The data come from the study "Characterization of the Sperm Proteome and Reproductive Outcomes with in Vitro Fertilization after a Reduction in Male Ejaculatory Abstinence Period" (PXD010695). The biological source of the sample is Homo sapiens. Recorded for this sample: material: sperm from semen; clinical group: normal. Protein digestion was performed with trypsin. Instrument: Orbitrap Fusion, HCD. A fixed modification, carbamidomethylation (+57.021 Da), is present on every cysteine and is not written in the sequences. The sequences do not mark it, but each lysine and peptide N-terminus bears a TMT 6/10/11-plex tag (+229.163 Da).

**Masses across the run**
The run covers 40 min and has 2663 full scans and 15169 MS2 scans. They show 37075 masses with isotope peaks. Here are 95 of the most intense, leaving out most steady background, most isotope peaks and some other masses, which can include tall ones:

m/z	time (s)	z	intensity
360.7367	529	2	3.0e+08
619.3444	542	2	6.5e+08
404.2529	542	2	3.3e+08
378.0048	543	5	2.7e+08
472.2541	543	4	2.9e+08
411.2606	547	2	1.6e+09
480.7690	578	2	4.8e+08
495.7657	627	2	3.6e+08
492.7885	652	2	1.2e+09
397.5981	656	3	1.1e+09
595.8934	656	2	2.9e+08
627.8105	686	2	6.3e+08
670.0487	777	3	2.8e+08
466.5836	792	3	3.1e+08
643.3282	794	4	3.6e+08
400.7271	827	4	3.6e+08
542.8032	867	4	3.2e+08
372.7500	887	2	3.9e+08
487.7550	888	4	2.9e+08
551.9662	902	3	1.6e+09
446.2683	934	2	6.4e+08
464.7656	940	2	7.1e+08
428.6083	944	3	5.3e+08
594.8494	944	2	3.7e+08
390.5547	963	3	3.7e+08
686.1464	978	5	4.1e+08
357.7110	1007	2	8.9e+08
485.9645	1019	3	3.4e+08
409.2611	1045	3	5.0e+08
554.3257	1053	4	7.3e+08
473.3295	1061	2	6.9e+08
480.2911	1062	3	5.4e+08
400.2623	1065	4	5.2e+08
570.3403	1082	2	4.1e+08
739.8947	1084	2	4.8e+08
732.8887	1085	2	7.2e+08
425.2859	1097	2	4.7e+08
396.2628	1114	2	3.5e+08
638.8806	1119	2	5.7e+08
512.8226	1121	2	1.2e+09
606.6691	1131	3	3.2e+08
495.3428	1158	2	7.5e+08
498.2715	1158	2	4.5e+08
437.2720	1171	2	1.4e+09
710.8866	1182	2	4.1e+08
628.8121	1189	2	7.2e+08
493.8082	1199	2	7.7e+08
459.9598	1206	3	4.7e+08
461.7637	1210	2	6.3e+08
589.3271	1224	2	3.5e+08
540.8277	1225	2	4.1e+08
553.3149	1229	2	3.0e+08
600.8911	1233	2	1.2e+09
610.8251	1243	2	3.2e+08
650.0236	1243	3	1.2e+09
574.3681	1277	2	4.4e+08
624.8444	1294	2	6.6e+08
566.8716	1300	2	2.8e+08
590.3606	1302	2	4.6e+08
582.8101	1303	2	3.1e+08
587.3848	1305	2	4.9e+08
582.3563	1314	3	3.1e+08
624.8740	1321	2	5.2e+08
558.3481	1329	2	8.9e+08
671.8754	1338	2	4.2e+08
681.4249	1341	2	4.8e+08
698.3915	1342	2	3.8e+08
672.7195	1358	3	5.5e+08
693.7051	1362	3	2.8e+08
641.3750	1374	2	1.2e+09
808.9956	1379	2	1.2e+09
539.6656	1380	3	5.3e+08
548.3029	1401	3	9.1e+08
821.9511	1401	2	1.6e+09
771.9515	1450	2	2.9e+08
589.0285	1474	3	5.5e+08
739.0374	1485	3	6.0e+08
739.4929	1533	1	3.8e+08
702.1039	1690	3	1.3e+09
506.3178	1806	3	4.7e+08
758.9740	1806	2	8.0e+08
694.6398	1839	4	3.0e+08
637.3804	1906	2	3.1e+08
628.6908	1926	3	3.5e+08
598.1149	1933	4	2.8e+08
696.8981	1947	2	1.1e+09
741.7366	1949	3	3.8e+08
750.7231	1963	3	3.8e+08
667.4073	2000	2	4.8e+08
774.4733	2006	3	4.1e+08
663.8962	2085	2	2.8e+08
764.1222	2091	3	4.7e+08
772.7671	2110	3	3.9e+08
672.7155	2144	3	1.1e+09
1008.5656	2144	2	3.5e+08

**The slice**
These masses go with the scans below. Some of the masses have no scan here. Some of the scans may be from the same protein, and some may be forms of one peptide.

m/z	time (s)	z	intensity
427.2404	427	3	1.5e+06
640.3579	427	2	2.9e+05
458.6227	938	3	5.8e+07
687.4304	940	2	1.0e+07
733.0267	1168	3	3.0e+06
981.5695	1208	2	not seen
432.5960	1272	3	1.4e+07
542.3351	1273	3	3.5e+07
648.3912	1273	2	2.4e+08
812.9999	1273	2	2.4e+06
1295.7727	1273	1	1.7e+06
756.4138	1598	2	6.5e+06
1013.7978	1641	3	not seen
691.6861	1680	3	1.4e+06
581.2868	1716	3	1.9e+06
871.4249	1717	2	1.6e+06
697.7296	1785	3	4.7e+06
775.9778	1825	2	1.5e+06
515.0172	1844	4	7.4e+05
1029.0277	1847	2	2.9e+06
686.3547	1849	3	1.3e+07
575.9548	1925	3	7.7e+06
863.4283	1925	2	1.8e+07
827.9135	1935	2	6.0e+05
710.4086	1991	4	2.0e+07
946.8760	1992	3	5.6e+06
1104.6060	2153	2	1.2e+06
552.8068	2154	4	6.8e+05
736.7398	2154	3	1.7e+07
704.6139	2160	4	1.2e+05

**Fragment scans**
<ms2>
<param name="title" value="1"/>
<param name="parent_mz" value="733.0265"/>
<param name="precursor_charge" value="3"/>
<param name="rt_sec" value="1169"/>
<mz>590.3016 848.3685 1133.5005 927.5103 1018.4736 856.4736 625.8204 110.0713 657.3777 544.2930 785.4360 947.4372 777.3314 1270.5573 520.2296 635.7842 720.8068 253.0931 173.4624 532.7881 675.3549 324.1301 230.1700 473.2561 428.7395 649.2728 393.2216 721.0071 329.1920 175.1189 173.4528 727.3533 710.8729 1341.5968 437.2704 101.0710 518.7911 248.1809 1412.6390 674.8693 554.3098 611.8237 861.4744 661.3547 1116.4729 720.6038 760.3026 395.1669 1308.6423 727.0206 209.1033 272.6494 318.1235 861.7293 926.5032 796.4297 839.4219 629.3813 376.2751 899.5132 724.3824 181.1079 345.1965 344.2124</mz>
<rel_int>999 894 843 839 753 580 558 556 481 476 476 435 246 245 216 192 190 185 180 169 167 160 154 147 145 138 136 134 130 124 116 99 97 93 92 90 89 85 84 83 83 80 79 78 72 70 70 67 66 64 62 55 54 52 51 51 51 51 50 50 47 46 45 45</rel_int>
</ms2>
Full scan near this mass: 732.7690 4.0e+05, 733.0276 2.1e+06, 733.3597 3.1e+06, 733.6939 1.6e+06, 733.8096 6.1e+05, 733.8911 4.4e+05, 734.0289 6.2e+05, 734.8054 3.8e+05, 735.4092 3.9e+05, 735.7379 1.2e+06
Peak identities:
- 101.0710: Q immonium
- 110.0713: H immonium
- 175.1189: y1+
- 181.1079: int. AH-CO
- 209.1033: int. AH
- 230.1700: intact tag
- 253.0931: int. HD
- 318.1235: y2-NH3+
- 324.1301: int. AHD
- 344.2124: b1+
- 395.1669: int. AAHD
- 473.2561: b2+
- 520.2296: y4+
- 532.7881: b8++
- 544.2930: b3+
- 590.3016: b9++
- 625.8204: b10++
- 629.3813: a4+
- 635.7842: y11++
- 649.2728: y5+
- 657.3777: b4+
- 675.3549: b11++
- 710.8729: b12++
- 727.0206: precursor-H2O+++
- 727.3533: precursor-NH3+++
- 760.3026: y6-NH3+
- 777.3314: y6+
- 785.4360: b5+
- 839.4219: b14++
- 848.3685: y7+
- 856.4736: b6+
- 899.5132: a7+
- 927.5103: b7+
- 947.4372: y8+
- 1018.4736: y9+
- 1116.4729: y10-NH3+
- 1133.5005: y10+
- 1270.5573: y11+
- 1341.5968: y12+
- 1412.6390: y13+
Candidate sequences: {"NEAIQAAHDAVAQEGQCR": "firm"}
From: Ubiquitin carboxyl-terminal hydrolase isozyme L1 (UCHL1, P09936)

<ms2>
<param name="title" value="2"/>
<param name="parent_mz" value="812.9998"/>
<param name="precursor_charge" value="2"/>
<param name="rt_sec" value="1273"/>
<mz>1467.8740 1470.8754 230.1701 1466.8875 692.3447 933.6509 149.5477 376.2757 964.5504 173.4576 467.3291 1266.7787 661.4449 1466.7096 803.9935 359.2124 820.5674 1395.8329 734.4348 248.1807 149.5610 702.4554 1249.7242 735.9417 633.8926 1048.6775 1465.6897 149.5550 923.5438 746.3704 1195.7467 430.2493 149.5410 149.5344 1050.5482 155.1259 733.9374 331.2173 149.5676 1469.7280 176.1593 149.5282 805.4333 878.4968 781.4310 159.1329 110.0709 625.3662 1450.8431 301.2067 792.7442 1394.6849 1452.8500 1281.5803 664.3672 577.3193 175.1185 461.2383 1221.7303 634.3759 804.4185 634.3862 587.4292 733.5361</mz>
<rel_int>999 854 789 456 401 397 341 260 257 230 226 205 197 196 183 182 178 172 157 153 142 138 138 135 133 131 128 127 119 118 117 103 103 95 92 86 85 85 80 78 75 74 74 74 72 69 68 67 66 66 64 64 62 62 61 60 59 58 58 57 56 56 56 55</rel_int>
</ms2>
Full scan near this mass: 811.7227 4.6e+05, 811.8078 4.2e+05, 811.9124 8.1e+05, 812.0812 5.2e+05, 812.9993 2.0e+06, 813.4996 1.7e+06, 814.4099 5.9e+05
Peak identities:
- 230.1701: intact tag
- 376.2757: y1+
- 587.4292: b1+
- 625.3662: b7++
- 661.4449: y4+
- 702.4554: b2+
- 803.9935: precursor-H2O++
- 923.5438: y6+
- 964.5504: b4+
- 1221.7303: a7+
- 1249.7242: b7+
Candidate sequences: {"KDFDTALK": "good"}
From: Stress-induced-phosphoprotein 1 (STIP1, P31948)
Apparently also in the isolation window: ACIGDTLCQK/2 at m/z 812.44, with b2+ 461.2383, y3+ 664.3672, b5+ 746.3704, y5+ 878.4968, y7+ 1050.5482

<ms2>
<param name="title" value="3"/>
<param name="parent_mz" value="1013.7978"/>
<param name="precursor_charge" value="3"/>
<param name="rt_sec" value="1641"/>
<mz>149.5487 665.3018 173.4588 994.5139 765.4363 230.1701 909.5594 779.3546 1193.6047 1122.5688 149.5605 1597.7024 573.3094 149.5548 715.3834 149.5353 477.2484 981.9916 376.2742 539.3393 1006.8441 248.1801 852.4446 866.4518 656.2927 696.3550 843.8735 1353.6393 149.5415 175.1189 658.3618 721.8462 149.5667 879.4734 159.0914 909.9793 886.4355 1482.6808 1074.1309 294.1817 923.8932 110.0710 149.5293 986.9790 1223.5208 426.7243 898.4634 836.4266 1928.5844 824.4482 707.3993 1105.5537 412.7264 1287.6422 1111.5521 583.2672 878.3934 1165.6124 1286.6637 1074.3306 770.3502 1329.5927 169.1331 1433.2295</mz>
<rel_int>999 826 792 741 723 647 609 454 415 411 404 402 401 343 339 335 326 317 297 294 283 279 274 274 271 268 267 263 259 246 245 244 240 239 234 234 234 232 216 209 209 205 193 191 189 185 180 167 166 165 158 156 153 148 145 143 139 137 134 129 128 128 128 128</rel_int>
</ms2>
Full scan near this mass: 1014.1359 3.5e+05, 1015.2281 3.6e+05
Peak identities:
- 110.0710: H immonium
- 175.1189: y1+
- 230.1701: intact tag
- 426.7243: b6++
- 477.2484: b7++
- 583.2672: y4+
- 656.2927: b10-H2O++
- 658.3618: b4+
- 665.3018: b10++
- 696.3550: y5+
- 715.3834: b5+
- 721.8462: b11++
- 770.3502: b12-H2O++
- 779.3546: b12++
- 824.4482: a6+
- 843.8735: b13++
- 852.4446: b6+
- 866.4518: y7+
- 923.8932: b14++
- 994.5139: y9+
- 1105.5537: y10-NH3+
- 1122.5688: y10+
- 1193.6047: y11+
- 1329.5927: b10+
- 1353.6393: y12+
- 1482.6808: y13+
- 1597.7024: y14+
Candidate sequences: {"LAEDGHTCTDIDECAQGAGILCTFR": "firm"}
From: Fibulin-2 (FBLN2, P98095)

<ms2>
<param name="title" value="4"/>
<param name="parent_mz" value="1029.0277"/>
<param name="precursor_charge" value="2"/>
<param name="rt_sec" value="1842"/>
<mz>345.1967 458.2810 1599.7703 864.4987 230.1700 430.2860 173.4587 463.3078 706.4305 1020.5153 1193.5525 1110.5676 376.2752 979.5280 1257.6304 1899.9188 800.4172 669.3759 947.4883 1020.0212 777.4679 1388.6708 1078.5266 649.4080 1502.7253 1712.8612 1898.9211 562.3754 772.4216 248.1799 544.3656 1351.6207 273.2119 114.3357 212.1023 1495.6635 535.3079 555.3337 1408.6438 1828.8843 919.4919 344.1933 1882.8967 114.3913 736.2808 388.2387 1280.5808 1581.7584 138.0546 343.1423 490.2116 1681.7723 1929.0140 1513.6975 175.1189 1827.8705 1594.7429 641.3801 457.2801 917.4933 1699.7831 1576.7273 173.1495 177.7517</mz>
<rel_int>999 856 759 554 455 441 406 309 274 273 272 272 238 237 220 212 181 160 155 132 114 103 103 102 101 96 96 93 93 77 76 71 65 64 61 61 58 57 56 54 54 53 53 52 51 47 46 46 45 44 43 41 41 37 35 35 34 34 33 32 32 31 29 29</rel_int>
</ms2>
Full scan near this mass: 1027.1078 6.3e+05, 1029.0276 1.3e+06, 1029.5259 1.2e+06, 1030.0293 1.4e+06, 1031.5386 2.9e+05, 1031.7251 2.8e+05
Peak identities:
- 212.1023: int. PN
- 230.1700: intact tag
- 343.1423: int. PNM
- 345.1967: b1+
- 376.2752: y1+
- 430.2860: a2+
- 458.2810: b2+
- 463.3078: y2+
- 490.2116: int. PNMF
- 544.3656: y3-H2O+
- 555.3337: b3+
- 562.3754: y3+
- 641.3801: a4+
- 649.4080: y4+
- 669.3759: b4+
- 706.4305: y5+
- 736.2808: int. PNMFMD
- 772.4216: a5+
- 777.4679: y6+
- 800.4172: b5+
- 864.4987: y7+
- 919.4919: a6+
- 947.4883: b6+
- 979.5280: y8+
- 1020.0212: precursor-H2O++
- 1020.5153: precursor-NH3++
- 1078.5266: b7+
- 1110.5676: y9+
- 1193.5525: b8+
- 1257.6304: y10+
- 1280.5808: b9+
- 1351.6207: b10+
- 1388.6708: y11+
- 1408.6438: b11+
- 1495.6635: b12+
- 1502.7253: y12+
- 1576.7273: b13-H2O+
- 1581.7584: y13-H2O+
- 1594.7429: b13+
- 1599.7703: y13+
- 1681.7723: b14+
- 1712.8612: y14+
Candidate sequences: {"DIPNMFMDSAGSVSK": "firm"}
From: Erlin-2 (ERLIN2, O94905)

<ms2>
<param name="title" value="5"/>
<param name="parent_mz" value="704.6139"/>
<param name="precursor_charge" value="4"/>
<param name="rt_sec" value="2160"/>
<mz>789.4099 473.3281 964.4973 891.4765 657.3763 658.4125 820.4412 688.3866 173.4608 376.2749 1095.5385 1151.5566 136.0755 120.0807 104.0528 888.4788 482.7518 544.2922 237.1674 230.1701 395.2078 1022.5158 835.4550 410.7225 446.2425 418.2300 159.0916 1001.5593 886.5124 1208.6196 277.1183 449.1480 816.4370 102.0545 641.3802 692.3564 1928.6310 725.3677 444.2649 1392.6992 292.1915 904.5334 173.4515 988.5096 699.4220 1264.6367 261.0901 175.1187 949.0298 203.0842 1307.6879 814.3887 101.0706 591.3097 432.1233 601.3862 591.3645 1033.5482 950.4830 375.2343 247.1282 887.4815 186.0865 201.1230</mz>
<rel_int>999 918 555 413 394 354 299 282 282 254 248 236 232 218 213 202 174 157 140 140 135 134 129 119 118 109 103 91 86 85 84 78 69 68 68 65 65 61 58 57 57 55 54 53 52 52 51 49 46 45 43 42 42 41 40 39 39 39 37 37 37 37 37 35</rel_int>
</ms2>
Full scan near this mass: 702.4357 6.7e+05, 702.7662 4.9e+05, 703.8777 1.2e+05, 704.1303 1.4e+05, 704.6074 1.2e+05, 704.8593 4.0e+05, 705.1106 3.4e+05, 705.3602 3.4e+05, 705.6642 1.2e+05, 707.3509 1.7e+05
Peak identities:
- 101.0706: Q immonium
- 102.0545: E immonium
- 104.0528: M immonium
- 120.0807: F immonium
- 136.0755: Y immonium
- 159.0916: W immonium
- 186.0865: int. GQ
- 203.0842: int. AM
- 230.1701: intact tag
- 237.1674: y2++
- 261.0901: int. ME
- 376.2749: y1+
- 446.2425: int. LQGF
- 449.1480: int. WM[Oxidation]D
- 473.3281: y2+
- 544.2922: b3+
- 601.3862: y3+
- 641.3802: y4-NH3+
- 657.3763: b4+
- 658.4125: y4+
- 820.4412: b5+
- 886.5124: y6+
- 891.4765: b6+
- 1022.5158: b7+
- 1033.5482: y7+
- 1151.5566: b8+
- 1264.6367: b9+
- 1392.6992: b10+
Candidate sequences: {"EGQLYAMELQGFWM[Oxidation]DIGQPK": "firm"}
From: Mannose-1-phosphate guanylyltransferase catalytic subunit beta (GMPPB, Q9Y5P6)

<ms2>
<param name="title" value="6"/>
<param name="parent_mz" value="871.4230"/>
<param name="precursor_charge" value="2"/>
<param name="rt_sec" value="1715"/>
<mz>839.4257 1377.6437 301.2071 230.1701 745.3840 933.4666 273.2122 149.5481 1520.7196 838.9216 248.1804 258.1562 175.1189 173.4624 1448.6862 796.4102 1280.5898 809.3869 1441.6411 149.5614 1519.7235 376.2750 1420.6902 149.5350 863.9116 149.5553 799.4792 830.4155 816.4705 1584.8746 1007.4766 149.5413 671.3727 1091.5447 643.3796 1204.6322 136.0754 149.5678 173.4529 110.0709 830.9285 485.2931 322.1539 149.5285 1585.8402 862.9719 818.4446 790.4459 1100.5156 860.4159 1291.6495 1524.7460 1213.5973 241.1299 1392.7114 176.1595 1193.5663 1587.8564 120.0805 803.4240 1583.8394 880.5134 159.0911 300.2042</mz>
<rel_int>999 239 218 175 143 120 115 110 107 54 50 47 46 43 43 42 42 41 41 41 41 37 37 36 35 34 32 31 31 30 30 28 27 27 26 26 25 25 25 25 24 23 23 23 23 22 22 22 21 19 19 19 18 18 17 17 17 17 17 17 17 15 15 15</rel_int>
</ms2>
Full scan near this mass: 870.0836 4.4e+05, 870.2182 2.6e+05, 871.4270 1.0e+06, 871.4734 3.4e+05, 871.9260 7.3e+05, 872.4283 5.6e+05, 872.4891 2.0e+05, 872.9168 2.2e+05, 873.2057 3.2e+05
Peak identities:
- 120.0805: F immonium
- 159.0911: W immonium
- 175.1189: y1+
- 230.1701: intact tag
- 258.1562: y2-CH4SO+
- 273.2122: a1+
- 301.2071: b1+
- 322.1539: y2+
- 485.2931: b3+
- 643.3796: a4+
- 671.3727: b4+
- 745.3840: y7-CH4SO+
- 790.4459: a5+
- 809.3869: y7+
- 818.4446: b5+
- 839.4257: precursor-CH4SO++
- 860.4159: y8-CH4SO+
- 933.4666: b6+
- 1007.4766: y9-CH4SO+
- 1091.5447: b8+
- 1193.5663: y10-CH4SO+
- 1204.6322: b9+
- 1280.5898: y11-CH4SO+
- 1291.6495: b10+
- 1377.6437: y12-CH4SO+
- 1420.6902: b11+
- 1441.6411: y12+
Candidate sequences: {"APSWFDTGLSEM[Oxidation]R": "firm"}
From: Alpha-crystallin B chain (CRYAB, P02511)

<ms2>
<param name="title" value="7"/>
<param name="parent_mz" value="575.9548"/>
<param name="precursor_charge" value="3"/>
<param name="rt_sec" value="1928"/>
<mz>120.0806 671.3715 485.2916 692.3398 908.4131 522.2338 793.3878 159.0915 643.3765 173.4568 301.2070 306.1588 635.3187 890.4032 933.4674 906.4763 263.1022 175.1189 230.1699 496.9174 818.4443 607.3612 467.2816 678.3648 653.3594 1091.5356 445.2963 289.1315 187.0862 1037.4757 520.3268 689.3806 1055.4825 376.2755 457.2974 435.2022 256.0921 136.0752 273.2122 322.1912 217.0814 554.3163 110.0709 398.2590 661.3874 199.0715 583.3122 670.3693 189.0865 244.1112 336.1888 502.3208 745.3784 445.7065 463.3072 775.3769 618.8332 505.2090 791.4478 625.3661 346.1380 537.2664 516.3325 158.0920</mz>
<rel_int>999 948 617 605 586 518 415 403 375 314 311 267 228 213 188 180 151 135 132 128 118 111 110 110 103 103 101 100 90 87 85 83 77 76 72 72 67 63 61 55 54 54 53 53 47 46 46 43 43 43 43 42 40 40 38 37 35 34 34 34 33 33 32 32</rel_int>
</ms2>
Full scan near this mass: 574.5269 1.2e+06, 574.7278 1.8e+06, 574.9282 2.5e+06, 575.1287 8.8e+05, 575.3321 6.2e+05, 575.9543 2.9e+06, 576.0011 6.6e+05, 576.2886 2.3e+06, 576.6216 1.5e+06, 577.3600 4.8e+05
Relative to scan 6, this peptide measures about 15.99 Da lighter. Shared peaks include that scan's b1+, b3+, b4+, b5+, b6+, b8+ and y1+. Shifted by that mass: that scan's y2+ to 306.1588, y7+ to 793.3878.
Peak identities:
- 120.0806: F immonium
- 158.0920: y1-NH3+
- 159.0915: W immonium
- 175.1189: y1+
- 189.0865: int. DT-CO
- 199.0715: int. DT-H2O
- 217.0814: int. DT
- 230.1699: intact tag
- 263.1022: int. FD
- 273.2122: a1+
- 289.1315: y2-NH3+
- 301.2070: b1+
- 306.1588: y2+
- 398.2590: b2+
- 435.2022: y3+
- 445.7065: y8-H2O++
- 457.2974: a3+
- 467.2816: b3-H2O+
- 485.2916: b3+
- 505.2090: y4-NH3+
- 522.2338: y4+
- 635.3187: y5+
- 643.3765: a4+
- 653.3594: b4-H2O+
- 671.3715: b4+
- 692.3398: y6+
- 775.3769: y7-H2O+
- 793.3878: y7+
- 818.4443: b5+
- 890.4032: y8-H2O+
- 908.4131: y8+
- 933.4674: b6+
- 1037.4757: y9-H2O+
- 1055.4825: y9+
- 1091.5356: b8+
Candidate sequences: {"APSWFDTGLSEMR": "firm"}
From: Alpha-crystallin B chain (CRYAB, P02511)

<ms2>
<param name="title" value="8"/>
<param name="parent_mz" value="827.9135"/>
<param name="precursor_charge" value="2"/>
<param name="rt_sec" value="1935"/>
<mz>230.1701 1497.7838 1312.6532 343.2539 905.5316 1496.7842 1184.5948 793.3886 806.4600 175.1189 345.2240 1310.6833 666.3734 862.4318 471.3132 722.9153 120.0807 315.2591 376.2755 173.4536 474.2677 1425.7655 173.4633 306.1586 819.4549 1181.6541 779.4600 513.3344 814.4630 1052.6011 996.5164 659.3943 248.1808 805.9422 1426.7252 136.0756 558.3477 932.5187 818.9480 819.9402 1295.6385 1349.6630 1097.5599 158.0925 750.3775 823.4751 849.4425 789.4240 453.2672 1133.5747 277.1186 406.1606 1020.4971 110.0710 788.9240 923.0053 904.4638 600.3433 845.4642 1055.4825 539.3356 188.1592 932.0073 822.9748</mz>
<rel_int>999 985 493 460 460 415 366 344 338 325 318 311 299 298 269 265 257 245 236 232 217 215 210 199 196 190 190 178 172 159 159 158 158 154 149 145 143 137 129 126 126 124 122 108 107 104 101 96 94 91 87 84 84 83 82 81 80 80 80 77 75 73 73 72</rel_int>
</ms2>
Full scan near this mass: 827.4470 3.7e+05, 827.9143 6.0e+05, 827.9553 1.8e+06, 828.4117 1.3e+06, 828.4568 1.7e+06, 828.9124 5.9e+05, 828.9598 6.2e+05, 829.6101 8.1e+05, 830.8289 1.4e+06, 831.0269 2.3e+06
Relative to scan 7, the neutral mass is about 71.03 Da lighter. Recurring here: scan 7's y1+, y2+, y7+ and y9+. Moved by the same mass: scan 7's b4+ to 600.3433 (b3+ here), b6+ to 862.4318 (b5+ here), b8+ to 1020.4971 (b7+ here).
Peak identities:
- 120.0807: F immonium
- 158.0925: y1-NH3+
- 175.1189: y1+
- 230.1701: intact tag
- 306.1586: y2+
- 600.3433: b3+
- 793.3886: y7+
- 862.4318: b5+
- 1020.4971: b7+
- 1055.4825: y9+
- 1133.5747: b8+
- 1349.6630: b10+
Candidate sequences: {"PSWFDTGLSEMR": "fair"}
From: Alpha-crystallin B chain (CRYAB, P02511), if the peptide is right

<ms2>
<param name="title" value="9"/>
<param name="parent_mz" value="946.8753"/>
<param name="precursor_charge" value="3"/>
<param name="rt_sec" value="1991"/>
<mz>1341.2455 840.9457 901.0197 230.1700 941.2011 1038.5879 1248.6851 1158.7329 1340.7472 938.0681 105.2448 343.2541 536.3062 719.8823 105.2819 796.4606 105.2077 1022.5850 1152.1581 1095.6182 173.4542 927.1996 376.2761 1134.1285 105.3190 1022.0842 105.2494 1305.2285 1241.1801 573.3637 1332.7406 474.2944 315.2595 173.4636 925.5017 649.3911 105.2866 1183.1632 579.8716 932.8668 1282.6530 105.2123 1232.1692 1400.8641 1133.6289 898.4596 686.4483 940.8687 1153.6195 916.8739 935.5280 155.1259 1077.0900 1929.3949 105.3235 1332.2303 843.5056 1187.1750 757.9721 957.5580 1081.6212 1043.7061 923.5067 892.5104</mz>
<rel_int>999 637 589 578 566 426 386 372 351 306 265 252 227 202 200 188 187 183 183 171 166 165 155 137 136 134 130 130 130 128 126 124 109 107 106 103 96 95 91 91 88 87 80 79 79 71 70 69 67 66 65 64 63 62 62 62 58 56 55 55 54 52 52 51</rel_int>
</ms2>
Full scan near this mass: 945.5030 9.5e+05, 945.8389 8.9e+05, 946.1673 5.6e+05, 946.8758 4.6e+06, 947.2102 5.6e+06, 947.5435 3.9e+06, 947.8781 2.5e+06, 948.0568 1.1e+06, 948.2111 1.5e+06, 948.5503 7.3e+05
Peak identities:
- 230.1700: intact tag
- 315.2595: a1+
- 343.2541: b1+
- 376.2761: y1+
- 474.2944: b2+
- 536.3062: y2+
- 573.3637: b3+
- 579.8716: b6++
- 649.3911: y3+
- 686.4483: b4+
- 719.8823: y9++
- 796.4606: y4+
- 840.9457: y11++
- 843.5056: b10++
- 892.5104: b11-NH3++
- 898.4596: y12++
- 901.0197: b11++
- 925.5017: y5+
- 940.8687: precursor-H2O+++
- 941.2011: precursor-NH3+++
- 957.5580: b12++
- 1022.0842: b13++
- 1022.5850: b13++ isotope
- 1038.5879: y6+
- 1043.7061: b5+
- 1077.0900: y13++
- 1095.6182: b14++
- 1133.6289: y14++
- 1134.1285: y14++ isotope
- 1152.1581: b15++
- 1153.6195: y7+
- 1158.7329: b6+
- 1183.1632: y15++
- 1232.1692: b16++
- 1248.6851: y16++
- 1282.6530: y8+
- 1400.8641: b8+
Candidate sequences: {"IMVIKDIEREDIEFICK": "firm"}
From: T-complex protein 1 subunit delta (CCT4, P50991)

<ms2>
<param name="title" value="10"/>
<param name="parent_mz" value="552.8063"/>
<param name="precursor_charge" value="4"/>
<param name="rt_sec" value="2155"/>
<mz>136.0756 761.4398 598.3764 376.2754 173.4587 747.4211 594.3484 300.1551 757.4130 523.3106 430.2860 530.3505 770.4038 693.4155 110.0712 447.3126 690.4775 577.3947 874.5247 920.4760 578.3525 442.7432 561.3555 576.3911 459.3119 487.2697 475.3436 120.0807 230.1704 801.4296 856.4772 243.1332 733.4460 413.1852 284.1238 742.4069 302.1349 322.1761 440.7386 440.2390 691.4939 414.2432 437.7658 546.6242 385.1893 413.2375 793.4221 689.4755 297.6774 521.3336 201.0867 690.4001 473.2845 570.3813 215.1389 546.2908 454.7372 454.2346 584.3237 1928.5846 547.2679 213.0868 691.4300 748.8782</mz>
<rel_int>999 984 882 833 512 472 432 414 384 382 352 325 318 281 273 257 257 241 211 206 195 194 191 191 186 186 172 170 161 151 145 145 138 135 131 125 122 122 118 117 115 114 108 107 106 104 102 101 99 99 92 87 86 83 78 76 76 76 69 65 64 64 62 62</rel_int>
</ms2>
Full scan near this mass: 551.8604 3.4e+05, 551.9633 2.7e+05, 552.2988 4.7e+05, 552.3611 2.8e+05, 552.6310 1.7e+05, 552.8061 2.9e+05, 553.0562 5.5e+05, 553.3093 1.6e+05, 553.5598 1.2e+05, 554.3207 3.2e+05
Peak identities:
- 136.0756: Y immonium
- 201.0867: int. AE
- 215.1389: int. TL
- 230.1704: intact tag
- 284.1238: int. AET-H2O
- 297.6774: y3++
- 302.1349: int. AET
- 376.2754: y1+
- 430.2860: b2+
- 459.3119: y2-CH4SO+
- 523.3106: y2+
- 530.3505: y3-CH4SO+
- 570.3813: a4+
- 594.3484: y3+
- 598.3764: b4+
- 693.4155: y4-CH4SO+
- 733.4460: a5+
- 757.4130: y4+
- 761.4398: b5+
- 856.4772: y5-CH4SO+
- 874.5247: b6+
- 920.4760: y5+
Candidate sequences: {"SIPAYLAETLYYAM[Oxidation]K": "firm"}
From: Annexin A5 (ANXA5, P08758)
Apparently also in the isolation window: QEPWHGENAK/3 at m/z 551.96, with y2+ 447.3126, b2+ 487.2697, y3+ 561.3555, b3+ 584.3237, y4+ 690.4001, y5+ 747.4211, b4+ 770.4038

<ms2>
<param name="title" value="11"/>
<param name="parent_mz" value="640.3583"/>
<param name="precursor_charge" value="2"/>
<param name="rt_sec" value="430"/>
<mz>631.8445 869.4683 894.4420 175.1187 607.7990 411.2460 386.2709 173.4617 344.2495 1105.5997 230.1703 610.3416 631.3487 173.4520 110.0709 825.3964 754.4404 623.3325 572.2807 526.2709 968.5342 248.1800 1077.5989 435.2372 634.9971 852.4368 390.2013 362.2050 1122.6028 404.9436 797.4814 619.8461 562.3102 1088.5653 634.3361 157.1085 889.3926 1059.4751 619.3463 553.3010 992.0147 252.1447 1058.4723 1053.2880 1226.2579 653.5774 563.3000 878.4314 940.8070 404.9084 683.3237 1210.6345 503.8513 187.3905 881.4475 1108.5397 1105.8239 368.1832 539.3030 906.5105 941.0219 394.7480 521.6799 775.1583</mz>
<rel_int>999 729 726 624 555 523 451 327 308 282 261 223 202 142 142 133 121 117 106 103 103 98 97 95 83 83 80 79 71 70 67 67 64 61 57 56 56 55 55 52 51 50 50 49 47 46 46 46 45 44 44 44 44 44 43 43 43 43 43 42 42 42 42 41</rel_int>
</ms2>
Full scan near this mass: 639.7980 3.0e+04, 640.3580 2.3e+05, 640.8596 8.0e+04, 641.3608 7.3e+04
Peak identities:
- 110.0709: H immonium
- 157.1085: y1-H2O+
- 175.1187: y1+
- 230.1703: intact tag
- 386.2709: b1+
- 411.2460: y3+
- 435.2372: b6++
- 526.2709: y4+
- 553.3010: b8++
- 631.3487: precursor-H2O++
- 631.8445: precursor-NH3++
- 754.4404: b5+
- 852.4368: b6-NH3+
- 869.4683: b6+
- 894.4420: y8+
- 968.5342: b7+
- 1077.5989: a8+
- 1088.5653: b8-NH3+
- 1105.5997: b8+
Candidate sequences: {"RPAAEDVHR": "good"}
From: Serine/threonine-protein kinase LMTK2 (LMTK2, Q8IWU2)

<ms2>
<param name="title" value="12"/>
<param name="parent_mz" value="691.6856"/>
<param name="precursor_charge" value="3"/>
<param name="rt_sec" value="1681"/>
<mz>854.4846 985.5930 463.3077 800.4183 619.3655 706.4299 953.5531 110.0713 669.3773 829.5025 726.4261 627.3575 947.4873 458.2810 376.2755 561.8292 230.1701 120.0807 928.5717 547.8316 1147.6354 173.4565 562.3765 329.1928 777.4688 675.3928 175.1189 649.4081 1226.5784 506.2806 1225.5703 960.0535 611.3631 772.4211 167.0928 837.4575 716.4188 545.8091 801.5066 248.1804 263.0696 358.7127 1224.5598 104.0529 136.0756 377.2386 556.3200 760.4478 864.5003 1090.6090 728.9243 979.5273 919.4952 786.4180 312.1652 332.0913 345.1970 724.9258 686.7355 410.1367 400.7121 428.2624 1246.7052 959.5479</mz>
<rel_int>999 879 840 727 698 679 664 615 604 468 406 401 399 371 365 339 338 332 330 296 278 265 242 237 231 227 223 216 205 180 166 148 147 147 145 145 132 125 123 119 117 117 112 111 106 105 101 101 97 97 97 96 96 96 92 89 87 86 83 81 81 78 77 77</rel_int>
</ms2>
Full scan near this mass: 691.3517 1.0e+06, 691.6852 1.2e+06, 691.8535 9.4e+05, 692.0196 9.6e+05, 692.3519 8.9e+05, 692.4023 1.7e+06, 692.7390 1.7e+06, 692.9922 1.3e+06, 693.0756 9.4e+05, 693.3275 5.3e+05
Relative to scan 4, the neutral mass is about 15.99 Da heavier. Shared peaks include that scan's y1+, y2+, y3+, y4+, y5+, y6+, y7+ and y8+.
Peak identities:
- 104.0529: M immonium
- 120.0807: F immonium
- 230.1701: intact tag
- 345.1970: b1+
- 376.2755: y1+
- 410.1367: int. FM[Oxidation]D
- 458.2810: b2+
- 463.3077: y2+
- 562.3765: y3+
- 649.4081: y4+
- 669.3773: b4+
- 706.4299: y5+
- 760.4478: y6-NH3+
- 772.4211: a5+
- 777.4688: y6+
- 800.4183: b5+
- 864.5003: y7+
- 919.4952: a6+
- 947.4873: b6+
- 979.5273: y8+
Candidate sequences: {"DIPNMFM[Oxidation]DSAGSVSK": "firm"}
From: Erlin-2 (ERLIN2, O94905)
Apparently also in the isolation window: EFLPIVGHVQVAQVPGR/3 at m/z 692.41, with y1+ 175.1189, y3+ 329.1928, y4+ 428.2624, b2+ 506.2806, y5+ 556.3200, b3+ 619.3655, y6+ 627.3575, b4+ 716.4188, y7+ 726.4261, b5+ 829.5025, y8+ 854.4846, b6+ 928.5717, y9+ 953.5531, b7+ 985.5930, y10+ 1090.6090, y11+ 1147.6354, y12+ 1246.7052

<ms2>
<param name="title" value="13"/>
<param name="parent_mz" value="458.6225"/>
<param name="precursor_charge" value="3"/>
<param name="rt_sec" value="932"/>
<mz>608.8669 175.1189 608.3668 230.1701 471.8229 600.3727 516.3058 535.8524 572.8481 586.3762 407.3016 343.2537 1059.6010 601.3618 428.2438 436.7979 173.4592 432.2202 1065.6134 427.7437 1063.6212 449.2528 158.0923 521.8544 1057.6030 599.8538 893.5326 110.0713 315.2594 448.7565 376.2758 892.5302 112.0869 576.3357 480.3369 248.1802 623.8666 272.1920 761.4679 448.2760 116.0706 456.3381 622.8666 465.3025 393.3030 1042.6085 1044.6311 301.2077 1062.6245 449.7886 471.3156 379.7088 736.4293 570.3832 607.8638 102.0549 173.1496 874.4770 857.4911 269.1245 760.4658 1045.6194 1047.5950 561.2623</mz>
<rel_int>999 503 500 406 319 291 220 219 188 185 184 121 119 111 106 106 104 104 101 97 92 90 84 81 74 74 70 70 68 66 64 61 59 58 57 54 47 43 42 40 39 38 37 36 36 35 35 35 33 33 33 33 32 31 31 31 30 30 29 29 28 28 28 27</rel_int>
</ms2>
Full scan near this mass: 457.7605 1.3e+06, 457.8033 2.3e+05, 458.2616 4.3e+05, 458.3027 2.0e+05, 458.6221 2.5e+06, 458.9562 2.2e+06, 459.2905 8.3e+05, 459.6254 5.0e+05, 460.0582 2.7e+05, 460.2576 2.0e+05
Peak identities:
- 102.0549: E immonium
- 112.0869: R-NH3 immonium
- 158.0923: y1-NH3+
- 175.1189: y1+
- 230.1701: intact tag
- 315.2594: a1+
- 343.2537: b1+
- 407.3016: b3++
- 432.2202: y3+
- 456.3381: b2+
- 471.8229: b4++
- 516.3058: y6++
- 535.8524: b5++
- 561.2623: y4+
- 600.3727: b6++
Candidate sequences: {"ILKEQER": "firm"}
From: Stress-induced-phosphoprotein 1 (STIP1, P31948) (or a close relative)

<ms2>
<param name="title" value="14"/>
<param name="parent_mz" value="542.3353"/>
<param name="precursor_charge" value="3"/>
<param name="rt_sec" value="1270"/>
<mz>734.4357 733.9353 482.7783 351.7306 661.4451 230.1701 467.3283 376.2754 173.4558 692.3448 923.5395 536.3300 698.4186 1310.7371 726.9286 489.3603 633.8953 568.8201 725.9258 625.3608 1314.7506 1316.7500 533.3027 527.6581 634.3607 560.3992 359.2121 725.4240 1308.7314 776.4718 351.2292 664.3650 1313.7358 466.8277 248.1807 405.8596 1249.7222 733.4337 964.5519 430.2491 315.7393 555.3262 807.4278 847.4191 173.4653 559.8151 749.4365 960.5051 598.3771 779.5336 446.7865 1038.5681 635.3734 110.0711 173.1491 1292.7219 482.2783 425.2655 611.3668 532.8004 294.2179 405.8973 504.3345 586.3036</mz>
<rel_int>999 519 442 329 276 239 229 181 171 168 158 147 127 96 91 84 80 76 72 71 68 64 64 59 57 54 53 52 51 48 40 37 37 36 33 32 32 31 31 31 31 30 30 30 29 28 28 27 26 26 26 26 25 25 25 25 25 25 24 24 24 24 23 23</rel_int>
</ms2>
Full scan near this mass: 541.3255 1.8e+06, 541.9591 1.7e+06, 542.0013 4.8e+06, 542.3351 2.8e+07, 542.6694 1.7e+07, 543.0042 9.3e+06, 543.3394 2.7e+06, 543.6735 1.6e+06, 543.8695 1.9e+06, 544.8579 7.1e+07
Same neutral mass as scan 2, at another charge and at about the same time. Recurring here: that scan's b4+, b7+, b7++, y1+, y4+ and y6+.
Peak identities:
- 230.1701: intact tag
- 294.2179: b1++
- 351.7306: b2++
- 376.2754: y1+
- 425.2655: b3++
- 482.7783: b4++
- 489.3603: y2+
- 533.3027: b5++
- 536.3300: precursor-H2O+++
- 559.8151: b6-H2O++
- 560.3992: y3+
- 568.8201: b6++
- 625.3608: b7++
- 661.4451: y4+
- 776.4718: y5+
- 923.5395: y6+
- 964.5519: b4+
- 1038.5681: y7+
- 1249.7222: b7+
Candidate sequences: {"KDFDTALK": "firm"}
From: Stress-induced-phosphoprotein 1 (STIP1, P31948)

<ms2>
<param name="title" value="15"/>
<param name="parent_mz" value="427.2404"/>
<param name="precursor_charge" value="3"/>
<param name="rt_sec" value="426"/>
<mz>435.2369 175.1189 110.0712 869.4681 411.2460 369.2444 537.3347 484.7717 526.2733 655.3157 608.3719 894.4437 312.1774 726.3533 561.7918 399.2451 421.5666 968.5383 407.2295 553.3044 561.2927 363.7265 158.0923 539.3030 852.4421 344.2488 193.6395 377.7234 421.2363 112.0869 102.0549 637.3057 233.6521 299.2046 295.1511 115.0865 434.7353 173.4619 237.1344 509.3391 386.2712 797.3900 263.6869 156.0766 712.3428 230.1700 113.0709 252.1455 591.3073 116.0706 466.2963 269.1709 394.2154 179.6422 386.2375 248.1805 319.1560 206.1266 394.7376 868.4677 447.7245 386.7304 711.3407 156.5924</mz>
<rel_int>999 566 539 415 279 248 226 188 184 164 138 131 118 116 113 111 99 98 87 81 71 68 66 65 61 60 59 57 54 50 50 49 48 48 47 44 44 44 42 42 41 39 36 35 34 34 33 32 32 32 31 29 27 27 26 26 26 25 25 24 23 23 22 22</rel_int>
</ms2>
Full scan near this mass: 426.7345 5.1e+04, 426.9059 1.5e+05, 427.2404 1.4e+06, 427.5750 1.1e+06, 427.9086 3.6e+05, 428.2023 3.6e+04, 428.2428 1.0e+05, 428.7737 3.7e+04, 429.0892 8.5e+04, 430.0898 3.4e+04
Same neutral mass as scan 11, at another charge and at about the same time. The peaks in common include scan 11's b6+, b6++, b7+, b8++, y1+, y3+, y4+ and y8+.
Peak identities:
- 102.0549: E immonium
- 110.0712: H immonium
- 112.0869: R-NH3 immonium
- 156.5924: y2++
- 158.0923: y1-NH3+
- 175.1189: y1+
- 193.6395: b1++
- 206.1266: y3++
- 230.1700: intact tag
- 233.6521: b2-NH3++
- 237.1344: int. VH
- 269.1709: b3-NH3++
- 295.1511: y2-NH3+
- 312.1774: y2+
- 319.1560: y5-H2O++
- 377.7234: b5++
- 386.2712: b1+
- 394.2154: y3-NH3+
- 411.2460: y3+
- 421.2363: precursor-H2O+++
- 421.5666: precursor-NH3+++
- 435.2369: b6++
- 447.7245: y8++
- 466.2963: b2-NH3+
- 484.7717: b7++
- 526.2733: y4+
- 537.3347: b3-NH3+
- 553.3044: b8++
- 608.3719: b4-NH3+
- 637.3057: y5-H2O+
- 655.3157: y5+
- 726.3533: y6+
- 797.3900: y7+
- 852.4421: b6-NH3+
- 869.4681: b6+
- 894.4437: y8+
- 968.5383: b7+
Candidate sequences: {"RPAAEDVHR": "firm"}
From: Serine/threonine-protein kinase LMTK2 (LMTK2, Q8IWU2)

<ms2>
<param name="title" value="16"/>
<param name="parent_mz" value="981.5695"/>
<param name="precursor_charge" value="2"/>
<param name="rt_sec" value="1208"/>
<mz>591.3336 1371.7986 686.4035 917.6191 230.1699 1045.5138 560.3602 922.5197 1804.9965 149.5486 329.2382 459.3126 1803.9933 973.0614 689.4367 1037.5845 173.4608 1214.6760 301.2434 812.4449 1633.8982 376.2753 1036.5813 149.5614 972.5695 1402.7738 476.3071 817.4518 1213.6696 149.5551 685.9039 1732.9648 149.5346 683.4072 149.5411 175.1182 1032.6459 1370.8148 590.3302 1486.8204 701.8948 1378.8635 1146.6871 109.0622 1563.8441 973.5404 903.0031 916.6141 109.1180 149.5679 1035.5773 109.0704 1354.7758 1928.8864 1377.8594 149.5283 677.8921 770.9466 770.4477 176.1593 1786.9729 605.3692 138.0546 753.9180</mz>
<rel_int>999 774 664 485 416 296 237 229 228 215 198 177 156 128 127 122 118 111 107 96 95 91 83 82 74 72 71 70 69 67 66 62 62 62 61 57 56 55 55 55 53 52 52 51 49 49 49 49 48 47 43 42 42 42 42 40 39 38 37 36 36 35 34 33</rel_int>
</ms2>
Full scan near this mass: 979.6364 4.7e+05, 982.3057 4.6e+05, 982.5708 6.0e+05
Peak identities:
- 230.1699: intact tag
- 301.2434: a1+
- 329.2382: b1+
- 376.2753: y1+
- 476.3071: b2+
- 560.3602: y3+
- 591.3336: b3+
- 677.8921: y8-NH3++
- 686.4035: y8++
- 701.8948: b8++
- 812.4449: int. PQNDK
- 817.4518: y10++
- 917.6191: y4+
- 972.5695: precursor-H2O++
- 973.0614: precursor-NH3++
- 1032.6459: y5+
- 1045.5138: b7+
- 1146.6871: y6+
- 1354.7758: y8-NH3+
- 1371.7986: y8+
- 1402.7738: b8+
- 1486.8204: y9+
- 1633.8982: y10+
Candidate sequences: {"VFDPQNDKPSK": "firm"}
From: Actin-related protein 2/3 complex subunit 3 (ARPC3, O15145)

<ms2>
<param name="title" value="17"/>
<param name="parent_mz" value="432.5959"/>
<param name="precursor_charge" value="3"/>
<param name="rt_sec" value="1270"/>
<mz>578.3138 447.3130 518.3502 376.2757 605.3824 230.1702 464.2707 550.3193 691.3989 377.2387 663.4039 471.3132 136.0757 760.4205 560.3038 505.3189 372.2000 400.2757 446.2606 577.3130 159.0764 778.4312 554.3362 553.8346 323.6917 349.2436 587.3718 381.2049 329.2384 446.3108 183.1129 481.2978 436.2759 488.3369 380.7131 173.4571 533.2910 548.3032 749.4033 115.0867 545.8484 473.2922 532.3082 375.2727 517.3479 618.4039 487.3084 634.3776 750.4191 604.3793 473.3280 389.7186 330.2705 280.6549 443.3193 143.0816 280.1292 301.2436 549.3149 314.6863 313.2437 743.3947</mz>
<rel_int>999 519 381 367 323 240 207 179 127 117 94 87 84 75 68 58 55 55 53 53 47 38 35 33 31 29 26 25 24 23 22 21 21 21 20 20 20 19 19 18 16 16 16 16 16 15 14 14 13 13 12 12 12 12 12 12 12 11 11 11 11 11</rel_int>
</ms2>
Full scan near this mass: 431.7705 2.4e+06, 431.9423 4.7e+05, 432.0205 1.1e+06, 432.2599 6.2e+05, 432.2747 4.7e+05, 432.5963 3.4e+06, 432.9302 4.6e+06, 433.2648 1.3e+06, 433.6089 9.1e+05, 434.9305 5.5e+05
Peak identities:
- 115.0867: int. AA-CO
- 143.0816: int. AA
- 159.0764: int. SA
- 230.1702: intact tag
- 349.2436: a1+
- 376.2757: y1+
- 377.2387: b1+
- 436.2759: a2+
- 446.2606: b2-H2O+
- 447.3130: y2+
- 464.2707: b2+
- 518.3502: y3+
- 550.3193: a3+
- 560.3038: b3-H2O+
- 578.3138: b3+
- 587.3718: y4-H2O+
- 605.3824: y4+
- 663.4039: a4+
- 691.3989: b4+
- 760.4205: b5-H2O+
- 778.4312: b5+
Candidate sequences: {"FSNISAAK": "firm"}
From: T-complex protein 1 subunit delta (CCT4, P50991) (or a close relative)
Apparently also in the isolation window: VAAYDKLEK/4 at m/z 431.77, with b2+ 400.2757, b3+ 471.3132, y2+ 505.3189, y3+ 618.4039, b4+ 634.3776, b5+ 749.4033

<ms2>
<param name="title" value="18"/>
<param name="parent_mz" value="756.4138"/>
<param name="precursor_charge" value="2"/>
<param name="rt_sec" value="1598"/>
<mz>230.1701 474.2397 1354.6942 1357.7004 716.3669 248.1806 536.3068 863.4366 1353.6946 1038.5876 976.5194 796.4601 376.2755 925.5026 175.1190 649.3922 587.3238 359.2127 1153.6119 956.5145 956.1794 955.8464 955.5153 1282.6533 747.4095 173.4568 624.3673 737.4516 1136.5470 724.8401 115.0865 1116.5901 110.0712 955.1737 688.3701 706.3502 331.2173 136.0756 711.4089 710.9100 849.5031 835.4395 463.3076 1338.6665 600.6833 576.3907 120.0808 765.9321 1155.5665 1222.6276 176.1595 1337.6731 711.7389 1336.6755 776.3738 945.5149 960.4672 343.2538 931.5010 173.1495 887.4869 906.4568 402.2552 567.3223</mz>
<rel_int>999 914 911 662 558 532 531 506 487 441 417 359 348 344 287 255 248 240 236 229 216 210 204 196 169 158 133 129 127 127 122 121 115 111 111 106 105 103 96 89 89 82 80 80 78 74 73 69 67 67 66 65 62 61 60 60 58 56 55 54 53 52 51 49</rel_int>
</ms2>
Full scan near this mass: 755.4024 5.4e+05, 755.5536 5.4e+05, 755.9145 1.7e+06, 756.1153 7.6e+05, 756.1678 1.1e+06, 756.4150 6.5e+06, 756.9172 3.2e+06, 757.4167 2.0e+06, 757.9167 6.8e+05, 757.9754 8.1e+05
Against scan 9, the neutral mass is about 1326.79 Da lighter. Recurring here: that scan's y1+, y2+, y3+, y4+, y5+, y6+ and y7+.
Peak identities:
- 120.0808: F immonium
- 230.1701: intact tag
- 331.2173: a1+
- 359.2127: b1+
- 376.2755: y1+
- 474.2397: b2+
- 536.3068: y2+
- 587.3238: b3+
- 649.3922: y3+
- 688.3701: a4+
- 716.3669: b4+
- 747.4095: precursor-H2O++
- 796.4601: y4+
- 835.4395: a5+
- 863.4366: b5+
- 925.5026: y5+
- 976.5194: b6+
- 1038.5876: y6+
- 1136.5470: b7+
- 1153.6119: y7+
Candidate sequences: {"EDIEFICK": "firm"}
From: T-complex protein 1 subunit delta (CCT4, P50991)

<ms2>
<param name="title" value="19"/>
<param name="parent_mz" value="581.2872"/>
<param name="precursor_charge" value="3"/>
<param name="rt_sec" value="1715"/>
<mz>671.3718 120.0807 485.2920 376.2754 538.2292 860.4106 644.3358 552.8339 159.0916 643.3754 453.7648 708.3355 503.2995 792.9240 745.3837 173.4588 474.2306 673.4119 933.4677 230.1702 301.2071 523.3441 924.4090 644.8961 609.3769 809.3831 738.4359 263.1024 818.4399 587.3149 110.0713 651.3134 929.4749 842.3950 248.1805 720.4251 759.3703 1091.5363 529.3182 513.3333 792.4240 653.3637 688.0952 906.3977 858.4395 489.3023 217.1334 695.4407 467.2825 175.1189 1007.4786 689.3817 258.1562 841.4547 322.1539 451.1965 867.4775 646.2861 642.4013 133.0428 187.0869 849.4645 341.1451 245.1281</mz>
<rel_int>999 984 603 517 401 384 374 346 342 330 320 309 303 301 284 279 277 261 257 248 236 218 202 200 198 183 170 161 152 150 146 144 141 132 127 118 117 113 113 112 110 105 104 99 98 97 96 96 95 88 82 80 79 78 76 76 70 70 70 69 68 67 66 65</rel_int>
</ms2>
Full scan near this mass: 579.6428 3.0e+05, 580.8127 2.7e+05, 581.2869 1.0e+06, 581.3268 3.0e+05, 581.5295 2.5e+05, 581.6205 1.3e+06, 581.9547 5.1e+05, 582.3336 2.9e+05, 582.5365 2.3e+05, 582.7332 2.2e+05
Same neutral mass as scan 6, at another charge and at about the same time. Shared peaks include scan 6's b3+, b4+, b5+, b6+, b8+, y1+, y2+ and y7+.
Peak identities:
- 120.0807: F immonium
- 159.0916: W immonium
- 175.1189: y1+
- 230.1702: intact tag
- 258.1562: y2-CH4SO+
- 263.1024: int. FD
- 301.2071: b1+
- 322.1539: y2+
- 451.1965: y3+
- 467.2825: b3-H2O+
- 474.2306: y4-CH4SO+
- 485.2920: b3+
- 538.2292: y4+
- 587.3149: y5-CH4SO+
- 643.3754: a4+
- 644.3358: y6-CH4SO+
- 651.3134: y5+
- 653.3637: b4-H2O+
- 671.3718: b4+
- 708.3355: y6+
- 745.3837: y7-CH4SO+
- 809.3831: y7+
- 818.4399: b5+
- 860.4106: y8-CH4SO+
- 906.3977: y8-H2O+
- 924.4090: y8+
- 933.4677: b6+
- 1007.4786: y9-CH4SO+
- 1091.5363: b8+
Candidate sequences: {"APSWFDTGLSEM[Oxidation]R": "firm"}
From: Alpha-crystallin B chain (CRYAB, P02511)

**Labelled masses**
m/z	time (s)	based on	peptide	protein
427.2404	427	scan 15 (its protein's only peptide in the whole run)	RPAAEDVHR	LMTK2 (rests on one peptide)
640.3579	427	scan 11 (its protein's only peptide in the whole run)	RPAAEDVHR	LMTK2 (rests on one peptide)
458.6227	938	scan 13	ILKEQER	STIP1 (or a close relative)
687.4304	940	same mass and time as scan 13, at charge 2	ILKEQER	STIP1 (or a close relative)
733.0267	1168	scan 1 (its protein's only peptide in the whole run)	NEAIQAAHDAVAQEGQCR	UCHL1 (rests on one peptide)
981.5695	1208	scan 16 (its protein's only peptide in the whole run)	VFDPQNDKPSK	ARPC3 (rests on one peptide)
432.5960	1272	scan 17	FSNISAAK	CCT4 (or a close relative)
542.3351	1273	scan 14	KDFDTALK	STIP1
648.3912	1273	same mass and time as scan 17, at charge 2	FSNISAAK	CCT4 (or a close relative)
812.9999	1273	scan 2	KDFDTALK	STIP1
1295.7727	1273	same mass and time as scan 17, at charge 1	FSNISAAK	CCT4 (or a close relative)
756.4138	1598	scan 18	EDIEFICK	CCT4
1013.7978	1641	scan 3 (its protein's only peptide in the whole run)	LAEDGHTCTDIDECAQGAGILCTFR	FBLN2 (rests on one peptide)
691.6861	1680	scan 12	DIPNMFM[Oxidation]DSAGSVSK	ERLIN2
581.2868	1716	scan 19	APSWFDTGLSEM[Oxidation]R	CRYAB
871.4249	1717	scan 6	APSWFDTGLSEM[Oxidation]R	CRYAB
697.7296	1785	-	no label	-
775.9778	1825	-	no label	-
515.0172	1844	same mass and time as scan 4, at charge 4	DIPNMFMDSAGSVSK	ERLIN2
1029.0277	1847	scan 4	DIPNMFMDSAGSVSK	ERLIN2
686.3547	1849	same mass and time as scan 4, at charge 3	DIPNMFMDSAGSVSK	ERLIN2
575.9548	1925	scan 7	APSWFDTGLSEMR	CRYAB
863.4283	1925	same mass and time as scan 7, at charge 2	APSWFDTGLSEMR	CRYAB
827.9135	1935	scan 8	PSWFDTGLSEMR (uncertain)	CRYAB, if the peptide is right
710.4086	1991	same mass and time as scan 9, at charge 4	IMVIKDIEREDIEFICK	CCT4
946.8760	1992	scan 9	IMVIKDIEREDIEFICK	CCT4
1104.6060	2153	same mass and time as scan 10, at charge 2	SIPAYLAETLYYAM[Oxidation]K	ANXA5
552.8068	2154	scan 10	SIPAYLAETLYYAM[Oxidation]K	ANXA5
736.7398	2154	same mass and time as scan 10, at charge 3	SIPAYLAETLYYAM[Oxidation]K	ANXA5
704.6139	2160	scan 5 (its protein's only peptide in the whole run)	EGQLYAMELQGFWM[Oxidation]DIGQPK	GMPPB (rests on one peptide)

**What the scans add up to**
- Scans 2, 13 and 14: 2 peptides of Stress-induced-phosphoprotein 1 (STIP1, P31948). These scans cover residues 239-246 and 345-351 of its 543 residues. 1 of the peptides could also come from a close relative.
- Scans 9, 17 and 18: 3 peptides of T-complex protein 1 subunit delta (CCT4, P50991). These scans cover residues 35-42 and 322-338 of its 539 residues. 1 of the peptides could also come from a close relative.